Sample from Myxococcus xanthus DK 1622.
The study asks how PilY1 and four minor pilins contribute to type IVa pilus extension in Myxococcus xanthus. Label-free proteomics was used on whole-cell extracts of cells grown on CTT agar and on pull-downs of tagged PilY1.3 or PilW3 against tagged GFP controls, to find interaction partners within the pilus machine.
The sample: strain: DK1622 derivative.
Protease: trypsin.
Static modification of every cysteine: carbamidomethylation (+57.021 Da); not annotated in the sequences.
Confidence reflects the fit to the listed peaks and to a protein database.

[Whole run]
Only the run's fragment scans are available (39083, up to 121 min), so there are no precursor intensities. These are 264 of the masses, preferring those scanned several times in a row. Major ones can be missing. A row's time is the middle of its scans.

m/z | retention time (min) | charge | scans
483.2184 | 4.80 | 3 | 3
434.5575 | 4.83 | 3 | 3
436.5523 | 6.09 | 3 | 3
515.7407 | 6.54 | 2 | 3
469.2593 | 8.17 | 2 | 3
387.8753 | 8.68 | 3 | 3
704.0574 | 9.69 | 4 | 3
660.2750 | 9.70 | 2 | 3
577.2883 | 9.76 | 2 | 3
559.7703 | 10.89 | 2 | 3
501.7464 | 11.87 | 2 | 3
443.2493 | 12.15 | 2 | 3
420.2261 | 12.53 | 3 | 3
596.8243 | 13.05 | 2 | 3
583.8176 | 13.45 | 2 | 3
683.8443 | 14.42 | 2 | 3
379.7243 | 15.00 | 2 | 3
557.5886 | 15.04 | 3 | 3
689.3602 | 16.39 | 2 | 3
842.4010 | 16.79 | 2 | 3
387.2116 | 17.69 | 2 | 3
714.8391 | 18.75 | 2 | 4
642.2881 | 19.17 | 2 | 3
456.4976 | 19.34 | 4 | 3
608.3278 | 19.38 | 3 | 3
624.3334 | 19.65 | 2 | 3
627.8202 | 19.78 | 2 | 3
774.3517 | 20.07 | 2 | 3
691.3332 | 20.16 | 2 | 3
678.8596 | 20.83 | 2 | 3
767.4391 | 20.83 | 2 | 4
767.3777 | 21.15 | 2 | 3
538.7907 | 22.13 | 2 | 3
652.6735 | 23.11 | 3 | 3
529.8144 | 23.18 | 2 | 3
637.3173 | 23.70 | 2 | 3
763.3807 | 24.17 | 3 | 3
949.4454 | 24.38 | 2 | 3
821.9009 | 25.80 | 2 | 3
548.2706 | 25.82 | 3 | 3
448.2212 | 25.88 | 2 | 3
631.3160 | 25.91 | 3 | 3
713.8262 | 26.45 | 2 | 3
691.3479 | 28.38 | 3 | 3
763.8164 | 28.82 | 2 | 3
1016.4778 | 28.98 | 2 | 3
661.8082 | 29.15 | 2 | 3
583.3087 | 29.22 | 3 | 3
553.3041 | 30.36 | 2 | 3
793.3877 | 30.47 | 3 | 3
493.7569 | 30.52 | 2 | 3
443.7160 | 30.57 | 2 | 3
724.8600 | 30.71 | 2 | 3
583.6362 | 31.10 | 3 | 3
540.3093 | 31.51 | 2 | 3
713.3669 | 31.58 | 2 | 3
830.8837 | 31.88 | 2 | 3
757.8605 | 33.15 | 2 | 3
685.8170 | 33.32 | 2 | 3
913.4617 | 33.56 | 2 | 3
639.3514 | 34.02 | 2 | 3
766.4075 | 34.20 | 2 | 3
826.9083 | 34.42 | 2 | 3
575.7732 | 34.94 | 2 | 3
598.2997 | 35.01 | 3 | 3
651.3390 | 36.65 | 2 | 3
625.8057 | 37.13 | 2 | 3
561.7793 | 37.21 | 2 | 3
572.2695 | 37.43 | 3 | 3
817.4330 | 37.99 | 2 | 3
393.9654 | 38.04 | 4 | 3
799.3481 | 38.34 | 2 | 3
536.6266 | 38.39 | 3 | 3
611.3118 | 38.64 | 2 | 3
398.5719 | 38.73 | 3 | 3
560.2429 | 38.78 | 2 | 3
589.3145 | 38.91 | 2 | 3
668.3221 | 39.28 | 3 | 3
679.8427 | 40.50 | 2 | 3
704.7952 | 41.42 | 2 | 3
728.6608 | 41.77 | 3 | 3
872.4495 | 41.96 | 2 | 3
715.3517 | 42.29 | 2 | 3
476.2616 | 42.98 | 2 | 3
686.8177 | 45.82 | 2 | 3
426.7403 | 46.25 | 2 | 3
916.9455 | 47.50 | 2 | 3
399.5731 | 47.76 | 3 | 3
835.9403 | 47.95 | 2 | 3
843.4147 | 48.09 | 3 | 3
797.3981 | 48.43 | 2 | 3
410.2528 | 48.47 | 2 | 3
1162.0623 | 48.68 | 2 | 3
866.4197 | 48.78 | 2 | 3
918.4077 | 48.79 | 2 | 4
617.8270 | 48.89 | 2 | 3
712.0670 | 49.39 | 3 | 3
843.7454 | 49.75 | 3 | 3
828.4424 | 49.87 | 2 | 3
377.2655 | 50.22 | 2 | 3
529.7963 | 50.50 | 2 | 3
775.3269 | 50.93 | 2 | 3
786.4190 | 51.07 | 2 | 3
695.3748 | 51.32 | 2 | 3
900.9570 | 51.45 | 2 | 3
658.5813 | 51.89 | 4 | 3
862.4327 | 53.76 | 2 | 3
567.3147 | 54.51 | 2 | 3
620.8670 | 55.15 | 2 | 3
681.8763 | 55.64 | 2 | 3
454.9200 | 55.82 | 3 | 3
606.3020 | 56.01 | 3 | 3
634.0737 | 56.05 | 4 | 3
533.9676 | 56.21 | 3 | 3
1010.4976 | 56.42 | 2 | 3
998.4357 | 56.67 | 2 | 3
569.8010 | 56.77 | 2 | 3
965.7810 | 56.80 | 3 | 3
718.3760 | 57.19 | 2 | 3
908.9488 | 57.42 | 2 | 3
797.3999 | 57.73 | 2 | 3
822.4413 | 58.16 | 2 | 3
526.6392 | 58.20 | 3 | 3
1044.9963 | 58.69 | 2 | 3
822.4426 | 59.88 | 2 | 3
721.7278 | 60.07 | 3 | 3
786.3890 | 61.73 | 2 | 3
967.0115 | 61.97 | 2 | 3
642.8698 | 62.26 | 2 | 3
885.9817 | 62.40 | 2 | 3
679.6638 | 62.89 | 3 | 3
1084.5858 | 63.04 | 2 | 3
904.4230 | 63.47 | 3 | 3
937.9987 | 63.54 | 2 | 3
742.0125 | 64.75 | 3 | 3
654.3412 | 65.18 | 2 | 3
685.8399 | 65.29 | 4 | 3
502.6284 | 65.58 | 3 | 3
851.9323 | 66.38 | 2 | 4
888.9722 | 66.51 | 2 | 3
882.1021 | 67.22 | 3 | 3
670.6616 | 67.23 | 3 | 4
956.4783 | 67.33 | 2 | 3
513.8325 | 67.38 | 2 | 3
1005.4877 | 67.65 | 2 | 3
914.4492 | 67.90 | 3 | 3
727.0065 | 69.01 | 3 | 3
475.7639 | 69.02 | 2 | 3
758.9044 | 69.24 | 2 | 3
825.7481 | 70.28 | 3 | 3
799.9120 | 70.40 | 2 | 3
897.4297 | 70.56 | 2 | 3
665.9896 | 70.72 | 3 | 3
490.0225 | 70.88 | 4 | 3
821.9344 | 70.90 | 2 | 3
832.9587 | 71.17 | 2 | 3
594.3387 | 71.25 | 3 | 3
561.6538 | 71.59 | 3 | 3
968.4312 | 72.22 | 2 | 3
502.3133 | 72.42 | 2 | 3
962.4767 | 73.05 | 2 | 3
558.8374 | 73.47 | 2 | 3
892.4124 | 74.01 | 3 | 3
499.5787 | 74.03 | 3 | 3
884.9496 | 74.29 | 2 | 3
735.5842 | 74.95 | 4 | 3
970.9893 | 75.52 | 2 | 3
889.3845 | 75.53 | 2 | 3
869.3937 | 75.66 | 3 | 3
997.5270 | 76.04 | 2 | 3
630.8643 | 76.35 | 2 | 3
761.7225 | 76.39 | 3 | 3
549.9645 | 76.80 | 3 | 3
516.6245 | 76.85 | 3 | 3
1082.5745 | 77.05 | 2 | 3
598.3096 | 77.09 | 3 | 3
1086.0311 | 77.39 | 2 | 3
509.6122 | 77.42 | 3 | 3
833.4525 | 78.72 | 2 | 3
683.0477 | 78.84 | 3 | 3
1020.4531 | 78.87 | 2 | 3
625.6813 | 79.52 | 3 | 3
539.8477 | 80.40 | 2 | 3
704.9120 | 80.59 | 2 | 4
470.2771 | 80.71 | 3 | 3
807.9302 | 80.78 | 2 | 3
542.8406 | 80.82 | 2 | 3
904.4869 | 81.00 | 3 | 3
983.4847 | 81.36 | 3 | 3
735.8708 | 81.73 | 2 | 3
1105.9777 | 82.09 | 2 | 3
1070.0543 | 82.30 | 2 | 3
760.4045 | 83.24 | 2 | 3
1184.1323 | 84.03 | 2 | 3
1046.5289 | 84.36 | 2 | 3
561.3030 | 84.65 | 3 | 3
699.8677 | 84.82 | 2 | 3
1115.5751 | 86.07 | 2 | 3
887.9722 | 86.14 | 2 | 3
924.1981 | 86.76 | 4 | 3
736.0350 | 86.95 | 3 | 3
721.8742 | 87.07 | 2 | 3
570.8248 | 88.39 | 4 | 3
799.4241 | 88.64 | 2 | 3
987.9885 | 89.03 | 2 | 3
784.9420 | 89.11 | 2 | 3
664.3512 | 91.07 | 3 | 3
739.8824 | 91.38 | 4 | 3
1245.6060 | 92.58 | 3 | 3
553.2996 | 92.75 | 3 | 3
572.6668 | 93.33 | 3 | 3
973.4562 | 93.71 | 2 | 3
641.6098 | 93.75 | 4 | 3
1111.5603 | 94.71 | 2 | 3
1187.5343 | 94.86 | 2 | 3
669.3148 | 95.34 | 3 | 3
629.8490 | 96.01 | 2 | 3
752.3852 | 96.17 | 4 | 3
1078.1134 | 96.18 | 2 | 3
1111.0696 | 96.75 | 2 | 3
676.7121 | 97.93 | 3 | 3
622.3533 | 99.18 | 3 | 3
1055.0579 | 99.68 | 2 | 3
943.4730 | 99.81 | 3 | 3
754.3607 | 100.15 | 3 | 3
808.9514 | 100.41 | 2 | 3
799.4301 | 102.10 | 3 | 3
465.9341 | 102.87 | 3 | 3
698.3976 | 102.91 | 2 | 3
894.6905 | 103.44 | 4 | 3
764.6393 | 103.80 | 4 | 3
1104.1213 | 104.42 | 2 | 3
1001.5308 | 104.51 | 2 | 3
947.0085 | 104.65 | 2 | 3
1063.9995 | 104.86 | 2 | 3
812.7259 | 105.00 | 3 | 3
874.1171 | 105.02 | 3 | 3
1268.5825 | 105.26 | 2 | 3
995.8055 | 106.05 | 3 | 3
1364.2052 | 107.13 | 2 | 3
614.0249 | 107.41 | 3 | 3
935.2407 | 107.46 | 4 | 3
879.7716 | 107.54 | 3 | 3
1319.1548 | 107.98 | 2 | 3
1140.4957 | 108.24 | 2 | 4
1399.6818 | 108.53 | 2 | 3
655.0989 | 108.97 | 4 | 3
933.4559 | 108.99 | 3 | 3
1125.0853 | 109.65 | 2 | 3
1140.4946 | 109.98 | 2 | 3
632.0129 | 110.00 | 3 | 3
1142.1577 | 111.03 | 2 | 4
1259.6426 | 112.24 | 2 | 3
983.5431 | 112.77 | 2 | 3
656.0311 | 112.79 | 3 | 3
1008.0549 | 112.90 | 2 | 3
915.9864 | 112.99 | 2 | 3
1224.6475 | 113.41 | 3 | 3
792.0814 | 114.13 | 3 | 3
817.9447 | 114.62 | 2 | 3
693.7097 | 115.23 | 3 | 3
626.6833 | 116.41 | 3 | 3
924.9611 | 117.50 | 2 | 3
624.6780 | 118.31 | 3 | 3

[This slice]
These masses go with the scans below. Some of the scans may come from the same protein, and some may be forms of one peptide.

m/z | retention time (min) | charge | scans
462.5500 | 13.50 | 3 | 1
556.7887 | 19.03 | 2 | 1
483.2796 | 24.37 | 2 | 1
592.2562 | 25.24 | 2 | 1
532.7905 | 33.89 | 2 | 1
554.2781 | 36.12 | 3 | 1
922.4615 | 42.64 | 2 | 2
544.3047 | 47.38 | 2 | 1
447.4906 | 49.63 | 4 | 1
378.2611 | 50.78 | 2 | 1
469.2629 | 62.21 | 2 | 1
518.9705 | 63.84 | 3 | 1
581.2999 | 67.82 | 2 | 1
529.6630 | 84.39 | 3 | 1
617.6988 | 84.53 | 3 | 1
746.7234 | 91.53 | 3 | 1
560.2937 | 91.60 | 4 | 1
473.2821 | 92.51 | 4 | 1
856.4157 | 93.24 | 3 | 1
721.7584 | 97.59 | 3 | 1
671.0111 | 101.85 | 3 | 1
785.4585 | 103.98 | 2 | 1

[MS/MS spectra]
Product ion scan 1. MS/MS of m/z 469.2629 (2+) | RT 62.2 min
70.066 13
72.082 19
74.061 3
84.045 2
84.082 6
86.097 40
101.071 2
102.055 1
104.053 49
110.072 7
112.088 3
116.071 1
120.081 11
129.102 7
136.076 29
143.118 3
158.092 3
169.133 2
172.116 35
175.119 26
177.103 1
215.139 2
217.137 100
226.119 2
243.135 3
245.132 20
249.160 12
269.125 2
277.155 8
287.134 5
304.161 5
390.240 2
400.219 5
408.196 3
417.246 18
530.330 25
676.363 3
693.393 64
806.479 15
Interpreted peaks: 84.045 = Imm-E-H2O; 86.097 = Imm-L/I; 102.055 = Imm-E; 104.053 = Imm-M; 112.088 = Imm-R-NH3; 136.076 = Imm-Y; 158.092 = y1-NH3; 175.119 = y1; 215.139 = internal-LE-CO; 217.137 = a2; 243.135 = internal-LE; 245.132 = b2; 249.160 = internal-LY-CO; 277.155 = internal-LY; 287.134 = y2-NH3; 304.161 = y2; 390.240 = internal-LYL; 400.219 = y3-NH3; 408.196 = b3; 417.246 = y3; 530.330 = y4; 676.363 = y5-NH3; 693.393 = y5; 806.479 = y6
ID: MLYLLER (99%)

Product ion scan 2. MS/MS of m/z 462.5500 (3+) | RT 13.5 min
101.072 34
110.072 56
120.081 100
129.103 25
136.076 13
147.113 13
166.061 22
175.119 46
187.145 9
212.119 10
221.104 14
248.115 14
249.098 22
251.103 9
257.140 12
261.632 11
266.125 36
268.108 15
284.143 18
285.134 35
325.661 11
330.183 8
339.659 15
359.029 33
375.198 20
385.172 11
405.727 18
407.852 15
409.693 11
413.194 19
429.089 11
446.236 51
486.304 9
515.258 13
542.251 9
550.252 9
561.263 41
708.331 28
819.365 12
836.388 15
Interpreted peaks: 101.072 = Imm-Q; 110.072 = Imm-H; 120.081 = Imm-F; 175.119 = y1; 257.140 = a2; 266.125 = internal-HQ; 285.134 = b2; 339.659 = b5^2; 375.198 = y3; 409.693 = y7-H2O^2; 413.194 = b3; 446.236 = y4; 542.251 = y9-H2O^2; 550.252 = b4; 561.263 = y5; 708.331 = y6; 819.365 = y7-NH3; 836.388 = y7
ID: FHQHQFDAAER (99%)

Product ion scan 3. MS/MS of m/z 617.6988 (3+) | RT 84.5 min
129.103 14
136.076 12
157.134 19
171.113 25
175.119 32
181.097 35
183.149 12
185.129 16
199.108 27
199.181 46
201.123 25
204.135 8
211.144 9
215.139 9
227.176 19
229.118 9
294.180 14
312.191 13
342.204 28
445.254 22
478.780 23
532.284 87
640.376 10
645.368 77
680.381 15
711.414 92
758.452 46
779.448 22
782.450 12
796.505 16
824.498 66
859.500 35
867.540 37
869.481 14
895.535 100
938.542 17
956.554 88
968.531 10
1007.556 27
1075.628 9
Interpreted peaks: 157.134 = a2; 171.113 = internal-PT-CO; 175.119 = y1; 181.097 = internal-PT-H2O; 185.129 = b2; 199.108 = internal-PT; 199.181 = internal-LL-CO; 201.123 = internal-LS; 215.139 = internal-TL; 227.176 = internal-LL; 294.180 = internal-PTL-H2O; 312.191 = internal-PTL; 445.254 = y4; 478.780 = y9^2; 532.284 = y5; 640.376 = b6; 645.368 = y6; 711.414 = b7; 758.452 = y7; 796.505 = a8; 824.498 = b8; 859.500 = y8; 867.540 = a9; 895.535 = b9; 938.542 = y9-H2O; 956.554 = y9; 1075.628 = b11-H2O
ID: ALRDALALAPTLLSAQAR (99%)

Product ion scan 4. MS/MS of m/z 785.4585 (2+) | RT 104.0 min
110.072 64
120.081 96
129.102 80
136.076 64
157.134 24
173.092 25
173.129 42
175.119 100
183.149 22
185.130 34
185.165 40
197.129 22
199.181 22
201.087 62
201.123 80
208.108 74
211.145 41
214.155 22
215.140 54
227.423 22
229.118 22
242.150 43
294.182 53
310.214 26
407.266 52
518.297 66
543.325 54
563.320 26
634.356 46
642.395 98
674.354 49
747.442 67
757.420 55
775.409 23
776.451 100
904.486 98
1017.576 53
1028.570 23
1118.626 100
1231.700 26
Interpreted peaks: 120.081 = Imm-F; 175.119 = y1; 183.149 = internal-PL-CO; 197.129 = internal-VP; 208.108 = b2-H2O; 211.145 = internal-PL; 215.140 = internal-LT; 543.325 = y5; 642.395 = y6; 757.420 = y7; 776.451 = prec-H2O^2; 904.486 = y8; 1017.576 = y9; 1118.626 = y10; 1231.700 = y11
ID: QPLLTLFDVPGTLR (90%)

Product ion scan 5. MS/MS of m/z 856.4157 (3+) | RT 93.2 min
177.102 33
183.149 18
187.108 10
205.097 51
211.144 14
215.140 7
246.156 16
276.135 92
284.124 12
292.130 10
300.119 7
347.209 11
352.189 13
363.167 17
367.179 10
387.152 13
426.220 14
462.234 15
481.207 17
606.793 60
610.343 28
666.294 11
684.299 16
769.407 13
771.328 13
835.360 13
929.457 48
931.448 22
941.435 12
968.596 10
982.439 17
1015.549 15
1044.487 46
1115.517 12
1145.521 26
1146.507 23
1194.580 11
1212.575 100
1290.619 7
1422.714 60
Interpreted peaks: none made
ID: unknown

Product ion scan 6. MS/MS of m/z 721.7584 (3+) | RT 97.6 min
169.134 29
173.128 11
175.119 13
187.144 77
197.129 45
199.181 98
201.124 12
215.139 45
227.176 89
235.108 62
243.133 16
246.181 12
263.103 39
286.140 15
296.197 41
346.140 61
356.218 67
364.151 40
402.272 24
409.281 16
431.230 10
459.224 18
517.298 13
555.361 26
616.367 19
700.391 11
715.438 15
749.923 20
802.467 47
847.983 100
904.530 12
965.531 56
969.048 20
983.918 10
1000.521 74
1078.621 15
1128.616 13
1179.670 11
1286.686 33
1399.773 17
Interpreted peaks: 169.134 = internal-PV-CO; 173.128 = internal-LS-CO; 175.119 = y1; 197.129 = internal-PV; 199.181 = a2; 201.124 = internal-LS; 215.139 = internal-LE-CO; 227.176 = b2; 243.133 = internal-LE; 296.197 = internal-PVV; 356.218 = b3; 409.281 = internal-IPVV; 700.391 = y13^2; 749.923 = y14^2; 847.983 = y16^2; 904.530 = y17^2; 969.048 = y18^2; 1000.521 = y9; 1128.616 = y10; 1286.686 = y12; 1399.773 = y13
ID: LLEIPVVLGTKPAEAAWLSR (90%)

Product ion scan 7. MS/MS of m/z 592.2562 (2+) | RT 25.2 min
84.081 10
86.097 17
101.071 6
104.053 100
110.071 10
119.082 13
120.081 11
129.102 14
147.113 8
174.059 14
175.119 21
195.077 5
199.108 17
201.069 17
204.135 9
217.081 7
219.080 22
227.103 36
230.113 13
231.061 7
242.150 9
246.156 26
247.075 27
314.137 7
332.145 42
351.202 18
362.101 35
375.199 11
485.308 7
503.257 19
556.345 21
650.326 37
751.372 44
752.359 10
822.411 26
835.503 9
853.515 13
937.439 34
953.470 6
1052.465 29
Interpreted peaks: 101.071 = Imm-Q; 104.053 = Imm-M; 120.081 = Imm-F; 175.119 = y1; 219.080 = a2; 231.061 = internal-DD; 246.156 = y2; 247.075 = b2; 362.101 = b3; 375.199 = y3; 503.257 = y4; 650.326 = y5; 751.372 = y6; 822.411 = y7; 937.439 = y8; 1052.465 = y9
ID: MDDATFQEAR (99%)

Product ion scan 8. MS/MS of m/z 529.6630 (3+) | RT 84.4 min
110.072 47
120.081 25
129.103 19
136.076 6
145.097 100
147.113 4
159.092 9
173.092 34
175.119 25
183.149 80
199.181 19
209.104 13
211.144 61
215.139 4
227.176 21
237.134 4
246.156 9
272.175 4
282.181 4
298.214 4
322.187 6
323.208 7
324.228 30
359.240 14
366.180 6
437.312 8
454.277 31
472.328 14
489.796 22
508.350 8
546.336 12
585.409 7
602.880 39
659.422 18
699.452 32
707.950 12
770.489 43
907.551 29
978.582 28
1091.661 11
Interpreted peaks: 110.072 = Imm-H; 145.097 = a2; 173.092 = b2; 175.119 = y1; 183.149 = internal-PL-CO; 199.181 = internal-LL-CO; 209.104 = internal-AH; 211.144 = internal-PL; 227.176 = internal-LL; 246.156 = y2; 282.181 = internal-APL; 298.214 = internal-LLA; 322.187 = internal-LAH; 324.228 = internal-PLL; 359.240 = y3; 437.312 = internal-PLLL; 454.277 = y8^2; 472.328 = y4; 489.796 = y9^2; 508.350 = internal-PLLLA; 546.336 = y10^2; 585.409 = y5; 602.880 = y11^2; 659.422 = y12^2; 699.452 = y6; 707.950 = y13^2; 770.489 = y7; 907.551 = y8; 978.582 = y9; 1091.661 = y10
ID: TAPLLLAHANLLLAR (99%)

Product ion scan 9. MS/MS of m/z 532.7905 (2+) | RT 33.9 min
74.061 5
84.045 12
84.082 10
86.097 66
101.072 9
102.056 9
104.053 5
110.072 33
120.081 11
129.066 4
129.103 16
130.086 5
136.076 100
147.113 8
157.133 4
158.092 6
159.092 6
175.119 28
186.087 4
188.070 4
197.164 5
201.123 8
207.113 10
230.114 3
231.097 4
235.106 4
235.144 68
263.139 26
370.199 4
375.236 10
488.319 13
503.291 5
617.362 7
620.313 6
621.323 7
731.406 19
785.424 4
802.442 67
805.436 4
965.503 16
Interpreted peaks: 74.061 = Imm-T; 84.045 = Imm-E-H2O; 86.097 = Imm-L/I; 102.056 = Imm-E; 136.076 = Imm-Y; 158.092 = y1-NH3; 175.119 = y1; 186.087 = internal-AN; 201.123 = internal-TV; 207.113 = internal-YA-CO; 235.106 = internal-YA; 235.144 = a2; 263.139 = b2; 375.236 = y3; 488.319 = y4; 617.362 = y5; 731.406 = y6; 802.442 = y7; 965.503 = y8
ID: VYANELTVR (99%)

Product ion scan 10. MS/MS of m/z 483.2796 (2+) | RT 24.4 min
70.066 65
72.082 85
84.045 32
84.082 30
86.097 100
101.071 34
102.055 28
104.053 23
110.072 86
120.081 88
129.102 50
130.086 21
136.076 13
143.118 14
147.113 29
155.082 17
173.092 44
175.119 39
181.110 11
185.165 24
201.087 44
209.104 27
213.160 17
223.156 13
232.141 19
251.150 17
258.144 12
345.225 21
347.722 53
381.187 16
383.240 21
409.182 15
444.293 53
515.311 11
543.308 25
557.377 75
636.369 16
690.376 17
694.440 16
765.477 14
Interpreted peaks: 72.082 = Imm-V; 84.045 = Imm-E-H2O; 86.097 = Imm-L/I; 102.055 = Imm-E; 110.072 = Imm-H; 173.092 = a2; 175.119 = y1; 181.110 = internal-AH-CO; 185.165 = internal-LV-CO; 201.087 = b2; 209.104 = internal-AH; 213.160 = internal-LV; 223.156 = internal-HL-CO; 232.141 = y2; 251.150 = internal-HL; 345.225 = y3; 347.722 = y6^2; 381.187 = a4; 383.240 = y7^2; 409.182 = b4; 444.293 = y4; 557.377 = y5; 694.440 = y6; 765.477 = y7
ID: AEAHLVLGR (99%)

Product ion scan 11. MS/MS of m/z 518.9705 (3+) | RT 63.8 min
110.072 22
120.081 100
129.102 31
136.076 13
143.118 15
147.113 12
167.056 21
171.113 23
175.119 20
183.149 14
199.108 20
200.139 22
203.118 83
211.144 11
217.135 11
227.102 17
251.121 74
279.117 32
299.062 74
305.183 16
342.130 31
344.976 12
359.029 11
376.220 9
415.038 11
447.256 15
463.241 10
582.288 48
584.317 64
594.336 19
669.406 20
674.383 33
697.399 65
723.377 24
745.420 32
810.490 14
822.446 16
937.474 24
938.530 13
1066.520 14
Interpreted peaks: 129.102 = y1-H2O; 147.113 = y1; 200.139 = y2-H2O; 305.183 = y3; 376.220 = y4; 447.256 = y5; 584.317 = b5; 669.406 = a6; 674.383 = y8; 697.399 = b6; 745.420 = y9; 810.490 = b7
ID: RLDAQLLAGVAAASAK (99%)
Likely interfering peptide: FMLPEDVESGFRK/3 at m/z 518.93, with 279.117 = b2; 594.336 = y5; 723.377 = y6; 822.446 = y7; 937.474 = y8; 1066.520 = y9

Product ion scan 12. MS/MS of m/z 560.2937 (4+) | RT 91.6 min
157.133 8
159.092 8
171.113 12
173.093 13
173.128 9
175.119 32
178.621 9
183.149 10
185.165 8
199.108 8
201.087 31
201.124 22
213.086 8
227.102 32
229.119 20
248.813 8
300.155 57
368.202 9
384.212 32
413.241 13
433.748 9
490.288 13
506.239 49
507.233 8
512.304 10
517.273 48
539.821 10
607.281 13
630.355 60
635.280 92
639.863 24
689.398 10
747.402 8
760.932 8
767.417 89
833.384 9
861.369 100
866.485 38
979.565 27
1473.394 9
Interpreted peaks: 171.113 = internal-VA; 173.093 = internal-AE-CO; 175.119 = y1; 199.108 = internal-EP-CO; 201.087 = internal-AE; 201.124 = internal-EV-CO; 227.102 = internal-EP; 229.119 = internal-EV; 300.155 = internal-EVA; 384.212 = y7^2; 413.241 = internal-AEVL; 433.748 = y8^2; 490.288 = y9^2; 506.239 = b4; 507.233 = b9-H2O^2; 517.273 = y5; 539.821 = y10^2; 607.281 = a5; 630.355 = y6; 635.280 = b5; 639.863 = y12^2; 689.398 = y13^2; 767.417 = y7; 833.384 = a7; 861.369 = b7; 866.485 = y8; 979.565 = y9
ID: ARYDEPEVAEVLVHLAAAER (99%)

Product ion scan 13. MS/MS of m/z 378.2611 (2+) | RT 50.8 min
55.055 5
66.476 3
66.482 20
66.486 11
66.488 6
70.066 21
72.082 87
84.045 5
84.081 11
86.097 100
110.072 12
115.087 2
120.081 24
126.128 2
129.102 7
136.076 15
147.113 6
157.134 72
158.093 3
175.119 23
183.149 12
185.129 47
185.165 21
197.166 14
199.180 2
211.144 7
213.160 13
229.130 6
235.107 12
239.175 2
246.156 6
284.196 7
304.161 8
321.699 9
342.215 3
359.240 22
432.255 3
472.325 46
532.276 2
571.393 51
Interpreted peaks: 72.082 = Imm-V; 86.097 = Imm-L/I; 157.134 = a2; 158.093 = y1-NH3; 175.119 = y1; 185.129 = b2; 185.165 = internal-LV-CO; 213.160 = internal-LV; 229.130 = y2-NH3; 246.156 = y2; 284.196 = b3; 342.215 = y3-NH3; 359.240 = y3; 472.325 = y4; 571.393 = y5
ID: ALVLLAR (98%)

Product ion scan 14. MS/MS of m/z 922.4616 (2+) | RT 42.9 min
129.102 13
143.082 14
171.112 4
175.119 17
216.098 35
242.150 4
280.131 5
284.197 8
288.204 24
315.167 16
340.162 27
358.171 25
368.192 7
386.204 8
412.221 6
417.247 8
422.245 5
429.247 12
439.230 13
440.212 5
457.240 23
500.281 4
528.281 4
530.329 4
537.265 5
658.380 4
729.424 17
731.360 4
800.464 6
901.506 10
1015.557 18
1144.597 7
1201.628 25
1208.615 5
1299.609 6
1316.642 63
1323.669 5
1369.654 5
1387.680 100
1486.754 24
Interpreted peaks: none made
ID: unassigned

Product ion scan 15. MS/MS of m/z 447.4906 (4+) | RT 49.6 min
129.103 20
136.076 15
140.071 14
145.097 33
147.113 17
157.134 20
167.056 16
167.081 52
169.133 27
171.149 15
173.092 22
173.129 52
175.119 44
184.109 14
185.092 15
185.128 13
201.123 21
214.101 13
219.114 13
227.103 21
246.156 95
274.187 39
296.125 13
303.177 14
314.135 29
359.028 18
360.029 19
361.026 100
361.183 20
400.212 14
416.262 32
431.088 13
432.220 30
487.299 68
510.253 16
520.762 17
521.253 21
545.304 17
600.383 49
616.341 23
Interpreted peaks: 175.119 = y1; 246.156 = y2; 361.183 = y3; 432.220 = y4; 520.762 = b10-H2O^2; 521.253 = b10-NH3^2; 545.304 = y5; 616.341 = y6
ID: QMPVSHLAHGLALADAR (90%)

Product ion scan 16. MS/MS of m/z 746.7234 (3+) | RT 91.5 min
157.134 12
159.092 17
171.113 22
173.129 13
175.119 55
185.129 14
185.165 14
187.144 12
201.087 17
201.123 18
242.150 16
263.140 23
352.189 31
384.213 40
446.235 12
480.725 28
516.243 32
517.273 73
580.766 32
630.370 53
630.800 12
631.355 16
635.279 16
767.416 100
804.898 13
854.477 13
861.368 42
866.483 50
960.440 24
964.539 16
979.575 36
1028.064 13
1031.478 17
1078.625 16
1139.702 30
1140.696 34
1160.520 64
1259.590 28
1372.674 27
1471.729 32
Same neutral mass as scan 12, in a different charge state and at about the same time. Recurring here: that scan's b5, b7, y1, y5, y7, y7^2, y8 and y9.
Interpreted peaks: 157.134 = internal-LA-CO; 171.113 = internal-VA; 175.119 = y1; 185.129 = internal-LA; 201.087 = internal-AE; 384.213 = y7^2; 446.235 = y4; 480.725 = b8^2; 516.243 = b9^2; 517.273 = y5; 580.766 = b10^2; 635.279 = b5; 767.416 = y7; 804.898 = b14^2; 861.368 = b7; 866.483 = y8; 960.440 = b8; 979.575 = y9; 1031.478 = b9; 1160.520 = b10; 1259.590 = b11; 1372.674 = b12; 1471.729 = b13
ID: ARYDEPEVAEVLVHLAAAER (99%)

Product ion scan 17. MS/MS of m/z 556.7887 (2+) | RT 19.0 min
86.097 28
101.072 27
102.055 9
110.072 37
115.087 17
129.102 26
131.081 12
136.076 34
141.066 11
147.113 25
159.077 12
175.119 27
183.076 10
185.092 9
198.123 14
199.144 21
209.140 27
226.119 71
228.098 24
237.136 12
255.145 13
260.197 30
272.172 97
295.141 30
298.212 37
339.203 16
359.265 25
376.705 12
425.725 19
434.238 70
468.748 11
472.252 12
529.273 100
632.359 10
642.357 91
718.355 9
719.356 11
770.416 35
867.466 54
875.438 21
Interpreted peaks: 86.097 = Imm-L/I; 101.072 = Imm-Q; 102.055 = Imm-E; 131.081 = a2; 141.066 = b2-H2O; 159.077 = b2; 175.119 = y1; 185.092 = internal-SP; 198.123 = internal-PQ-CO; 226.119 = internal-PQ; 228.098 = b3-H2O; 255.145 = y2-NH3; 272.172 = y2; 339.203 = internal-PQL; 376.705 = y7-H2O^2; 425.725 = y8-NH3^2; 434.238 = y8^2; 468.748 = y9-H2O^2; 472.252 = y4; 529.273 = y5; 642.357 = y6; 770.416 = y7; 867.466 = y8
ID: ASSPQLGAEPR (99%)

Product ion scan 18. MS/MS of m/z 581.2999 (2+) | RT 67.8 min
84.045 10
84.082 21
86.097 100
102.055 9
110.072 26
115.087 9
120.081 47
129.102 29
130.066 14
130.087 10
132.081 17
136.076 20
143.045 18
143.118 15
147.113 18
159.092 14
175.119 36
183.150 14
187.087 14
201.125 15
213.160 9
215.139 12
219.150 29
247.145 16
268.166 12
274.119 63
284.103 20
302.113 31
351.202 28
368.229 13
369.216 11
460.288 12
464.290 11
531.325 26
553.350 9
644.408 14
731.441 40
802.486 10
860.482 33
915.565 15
Interpreted peaks: 84.045 = Imm-E-H2O; 86.097 = Imm-L/I; 102.055 = Imm-E; 159.092 = Imm-W; 175.119 = y1; 201.125 = internal-SL; 215.139 = internal-LT; 274.119 = a2; 284.103 = b2-H2O; 302.113 = b2; 460.288 = y4; 531.325 = y5; 644.408 = y6; 731.441 = y7; 860.482 = y8
ID: DWESLALTAR (99%)

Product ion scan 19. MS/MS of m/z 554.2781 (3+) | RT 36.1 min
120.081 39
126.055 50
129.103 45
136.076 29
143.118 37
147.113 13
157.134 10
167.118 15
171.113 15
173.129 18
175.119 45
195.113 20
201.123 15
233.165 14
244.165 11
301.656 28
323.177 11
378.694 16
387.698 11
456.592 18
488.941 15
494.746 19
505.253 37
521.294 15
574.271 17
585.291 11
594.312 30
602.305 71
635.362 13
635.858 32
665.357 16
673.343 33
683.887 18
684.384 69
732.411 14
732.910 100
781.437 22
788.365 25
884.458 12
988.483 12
Interpreted peaks: 143.118 = a2; 171.113 = b2; 175.119 = y1; 301.656 = y5^2; 378.694 = b7-H2O^2; 387.698 = b7^2; 494.746 = b9^2; 505.253 = y4; 574.271 = b5; 602.305 = y5; 673.343 = b6; 788.365 = y7; 988.483 = b9
ID: GLEHHVTVDAPSGWR (99%)

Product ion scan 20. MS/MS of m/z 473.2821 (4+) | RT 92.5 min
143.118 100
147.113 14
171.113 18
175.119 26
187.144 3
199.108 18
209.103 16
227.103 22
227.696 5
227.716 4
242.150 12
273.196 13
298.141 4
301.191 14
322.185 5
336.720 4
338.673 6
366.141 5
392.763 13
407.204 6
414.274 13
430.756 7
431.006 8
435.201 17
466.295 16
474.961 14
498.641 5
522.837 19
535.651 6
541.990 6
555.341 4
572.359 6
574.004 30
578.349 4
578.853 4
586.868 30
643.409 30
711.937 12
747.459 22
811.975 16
Interpreted peaks: 143.118 = a2; 171.113 = b2; 175.119 = y1; 199.108 = internal-PE-CO; 209.103 = internal-AH; 227.103 = internal-PE; 242.150 = internal-LQ; 298.141 = internal-PEA; 322.185 = internal-AHL; 392.763 = y7^2; 430.756 = y15^4; 431.006 = y15^4 iso1; 435.201 = internal-PEAH; 466.295 = y8^2; 474.961 = y12^3; 498.641 = y13^3; 522.837 = y9^2; 555.341 = y5-NH3; 572.359 = y5; 574.004 = y15^3; 578.349 = y10-NH3^2; 578.853 = y10-NH3^2 iso1; 586.868 = y10^2; 643.409 = y11^2; 711.937 = y12^2; 747.459 = y13^2; 811.975 = y14^2
ID: GLPEAHLQLFLVALGRR (99%)

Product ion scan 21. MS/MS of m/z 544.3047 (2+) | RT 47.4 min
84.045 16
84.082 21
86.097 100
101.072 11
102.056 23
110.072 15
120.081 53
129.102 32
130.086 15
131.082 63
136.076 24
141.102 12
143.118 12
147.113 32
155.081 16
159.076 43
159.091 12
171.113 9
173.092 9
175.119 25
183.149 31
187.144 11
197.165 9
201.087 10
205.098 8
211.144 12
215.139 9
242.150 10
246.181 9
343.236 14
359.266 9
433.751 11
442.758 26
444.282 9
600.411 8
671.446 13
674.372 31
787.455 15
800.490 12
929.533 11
Interpreted peaks: 84.045 = Imm-E-H2O; 84.082 = Imm-K-NH3; 86.097 = Imm-L/I; 101.072 = Imm-Q; 102.056 = Imm-E; 129.102 = y1-H2O; 130.086 = y1-NH3; 131.082 = a2; 147.113 = y1; 159.076 = b2; 246.181 = y2; 359.266 = y3; 600.411 = y5; 671.446 = y6; 800.490 = y7; 929.533 = y8
ID: SAEEALQLVK (99%)

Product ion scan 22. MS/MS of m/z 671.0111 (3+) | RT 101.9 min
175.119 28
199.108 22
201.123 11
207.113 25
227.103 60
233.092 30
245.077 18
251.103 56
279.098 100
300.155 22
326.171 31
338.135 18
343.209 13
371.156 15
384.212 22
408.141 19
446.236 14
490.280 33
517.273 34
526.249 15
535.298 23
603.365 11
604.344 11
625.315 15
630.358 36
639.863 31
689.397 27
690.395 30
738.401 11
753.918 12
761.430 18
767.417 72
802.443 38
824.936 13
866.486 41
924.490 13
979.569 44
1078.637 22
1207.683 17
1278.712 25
Relative to scan 12, this peptide measures about 227.13 Da lighter. The peaks in common include that scan's y5, y6, y7, y7^2, y8, y9, y12^2 and y13^2. Moved by the same mass: scan 12's b4 to 279.098 (b2 here), b5 to 408.141 (b3 here).
Interpreted peaks: 175.119 = y1; 199.108 = internal-EP-CO; 227.103 = internal-EP; 245.077 = internal-DE; 251.103 = a2; 279.098 = b2; 300.155 = internal-EVA; 326.171 = internal-PEV; 384.212 = y7^2; 408.141 = b3; 446.236 = y4; 517.273 = y5; 526.249 = internal-PEVAE; 535.298 = y15^3; 604.344 = y11^2; 625.315 = internal-PEVAEV; 630.358 = y6; 639.863 = y12^2; 689.397 = y13^2; 753.918 = y14^2; 767.417 = y7; 802.443 = y15^2; 866.486 = y8; 979.569 = y9; 1078.637 = y10; 1207.683 = y11; 1278.712 = y12
ID: YDEPEVAEVLVHLAAAER (99%)
Likely interfering peptide: QNKEFIKELFPASDIYASLFPAR/4 at m/z 671.86, with 343.209 = y3; 490.280 = y4; 603.365 = y5; 690.395 = y6; 761.430 = y7; 924.490 = y8

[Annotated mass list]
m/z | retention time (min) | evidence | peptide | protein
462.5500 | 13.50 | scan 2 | FHQHQFDAAER | Adventurous gliding motility protein (Q1D897)
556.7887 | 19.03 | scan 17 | ASSPQLGAEPR | Adventurous gliding motility protein (Q1D897)
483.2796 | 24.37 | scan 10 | AEAHLVLGR | Adventurous gliding motility protein (Q1D897)
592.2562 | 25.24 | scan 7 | MDDATFQEAR | Adventurous gliding motility protein (Q1D897)
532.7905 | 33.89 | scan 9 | VYANELTVR | Peptidase, M61 (Glycyl aminopeptidase) family (Q1D977)
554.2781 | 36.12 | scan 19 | GLEHHVTVDAPSGWR | Peptidase, M61 (Glycyl aminopeptidase) family (Q1D977)
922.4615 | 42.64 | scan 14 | unknown | -
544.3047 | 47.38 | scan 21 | SAEEALQLVK | Adventurous gliding motility protein (Q1D897)
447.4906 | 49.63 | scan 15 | QMPVSHLAHGLALADAR | Adventurous gliding motility protein (Q1D897)
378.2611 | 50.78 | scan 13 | ALVLLAR | Membrane protein (Q1D978)
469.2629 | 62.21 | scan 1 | MLYLLER | Adventurous gliding motility protein (Q1D897)
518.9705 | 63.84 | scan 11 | RLDAQLLAGVAAASAK | Adventurous gliding motility protein (Q1D897)
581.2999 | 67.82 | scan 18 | DWESLALTAR | Adventurous gliding motility protein (Q1D897)
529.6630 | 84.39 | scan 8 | TAPLLLAHANLLLAR | Adventurous gliding motility protein (Q1D897)
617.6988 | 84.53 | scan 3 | ALRDALALAPTLLSAQAR | Adventurous gliding motility protein (Q1D897)
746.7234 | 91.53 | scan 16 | ARYDEPEVAEVLVHLAAAER | Adventurous gliding motility protein (Q1D897)
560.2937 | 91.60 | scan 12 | ARYDEPEVAEVLVHLAAAER | Adventurous gliding motility protein (Q1D897)
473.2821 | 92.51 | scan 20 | GLPEAHLQLFLVALGRR | Adventurous gliding motility protein (Q1D897)
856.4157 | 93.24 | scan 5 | unknown | -
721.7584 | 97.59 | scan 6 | LLEIPVVLGTKPAEAAWLSR | Peptidase, M61 (Glycyl aminopeptidase) family (Q1D977)
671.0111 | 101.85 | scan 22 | YDEPEVAEVLVHLAAAER | Adventurous gliding motility protein (Q1D897)
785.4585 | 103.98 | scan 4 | QPLLTLFDVPGTLR | Membrane protein (Q1D978)

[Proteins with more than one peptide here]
- Scans 1, 2, 3, 7, 8, 10, 11, 12, 15, 16, 17, 18, 20, 21 and 22: 14 peptides of Adventurous gliding motility protein (MXAN_2915, Q1D897). These scans cover residues 279-289, 427-436, 449-463, 489-497, 555-564, 622-641, 652-678, 731-746, 811-821, 866-882, 890-907 and 940-946 of its 946 residues.
- Scans 4 and 13: 2 peptides of Membrane protein (MXAN_2576, Q1D978). These scans cover residues 234-247 and 441-447 of its 488 residues.
- Scans 6, 9 and 19: 3 peptides of Peptidase, M61 (Glycyl aminopeptidase) family (MXAN_2577, Q1D977). These scans cover residues 91-99, 124-138 and 545-564 of its 591 residues.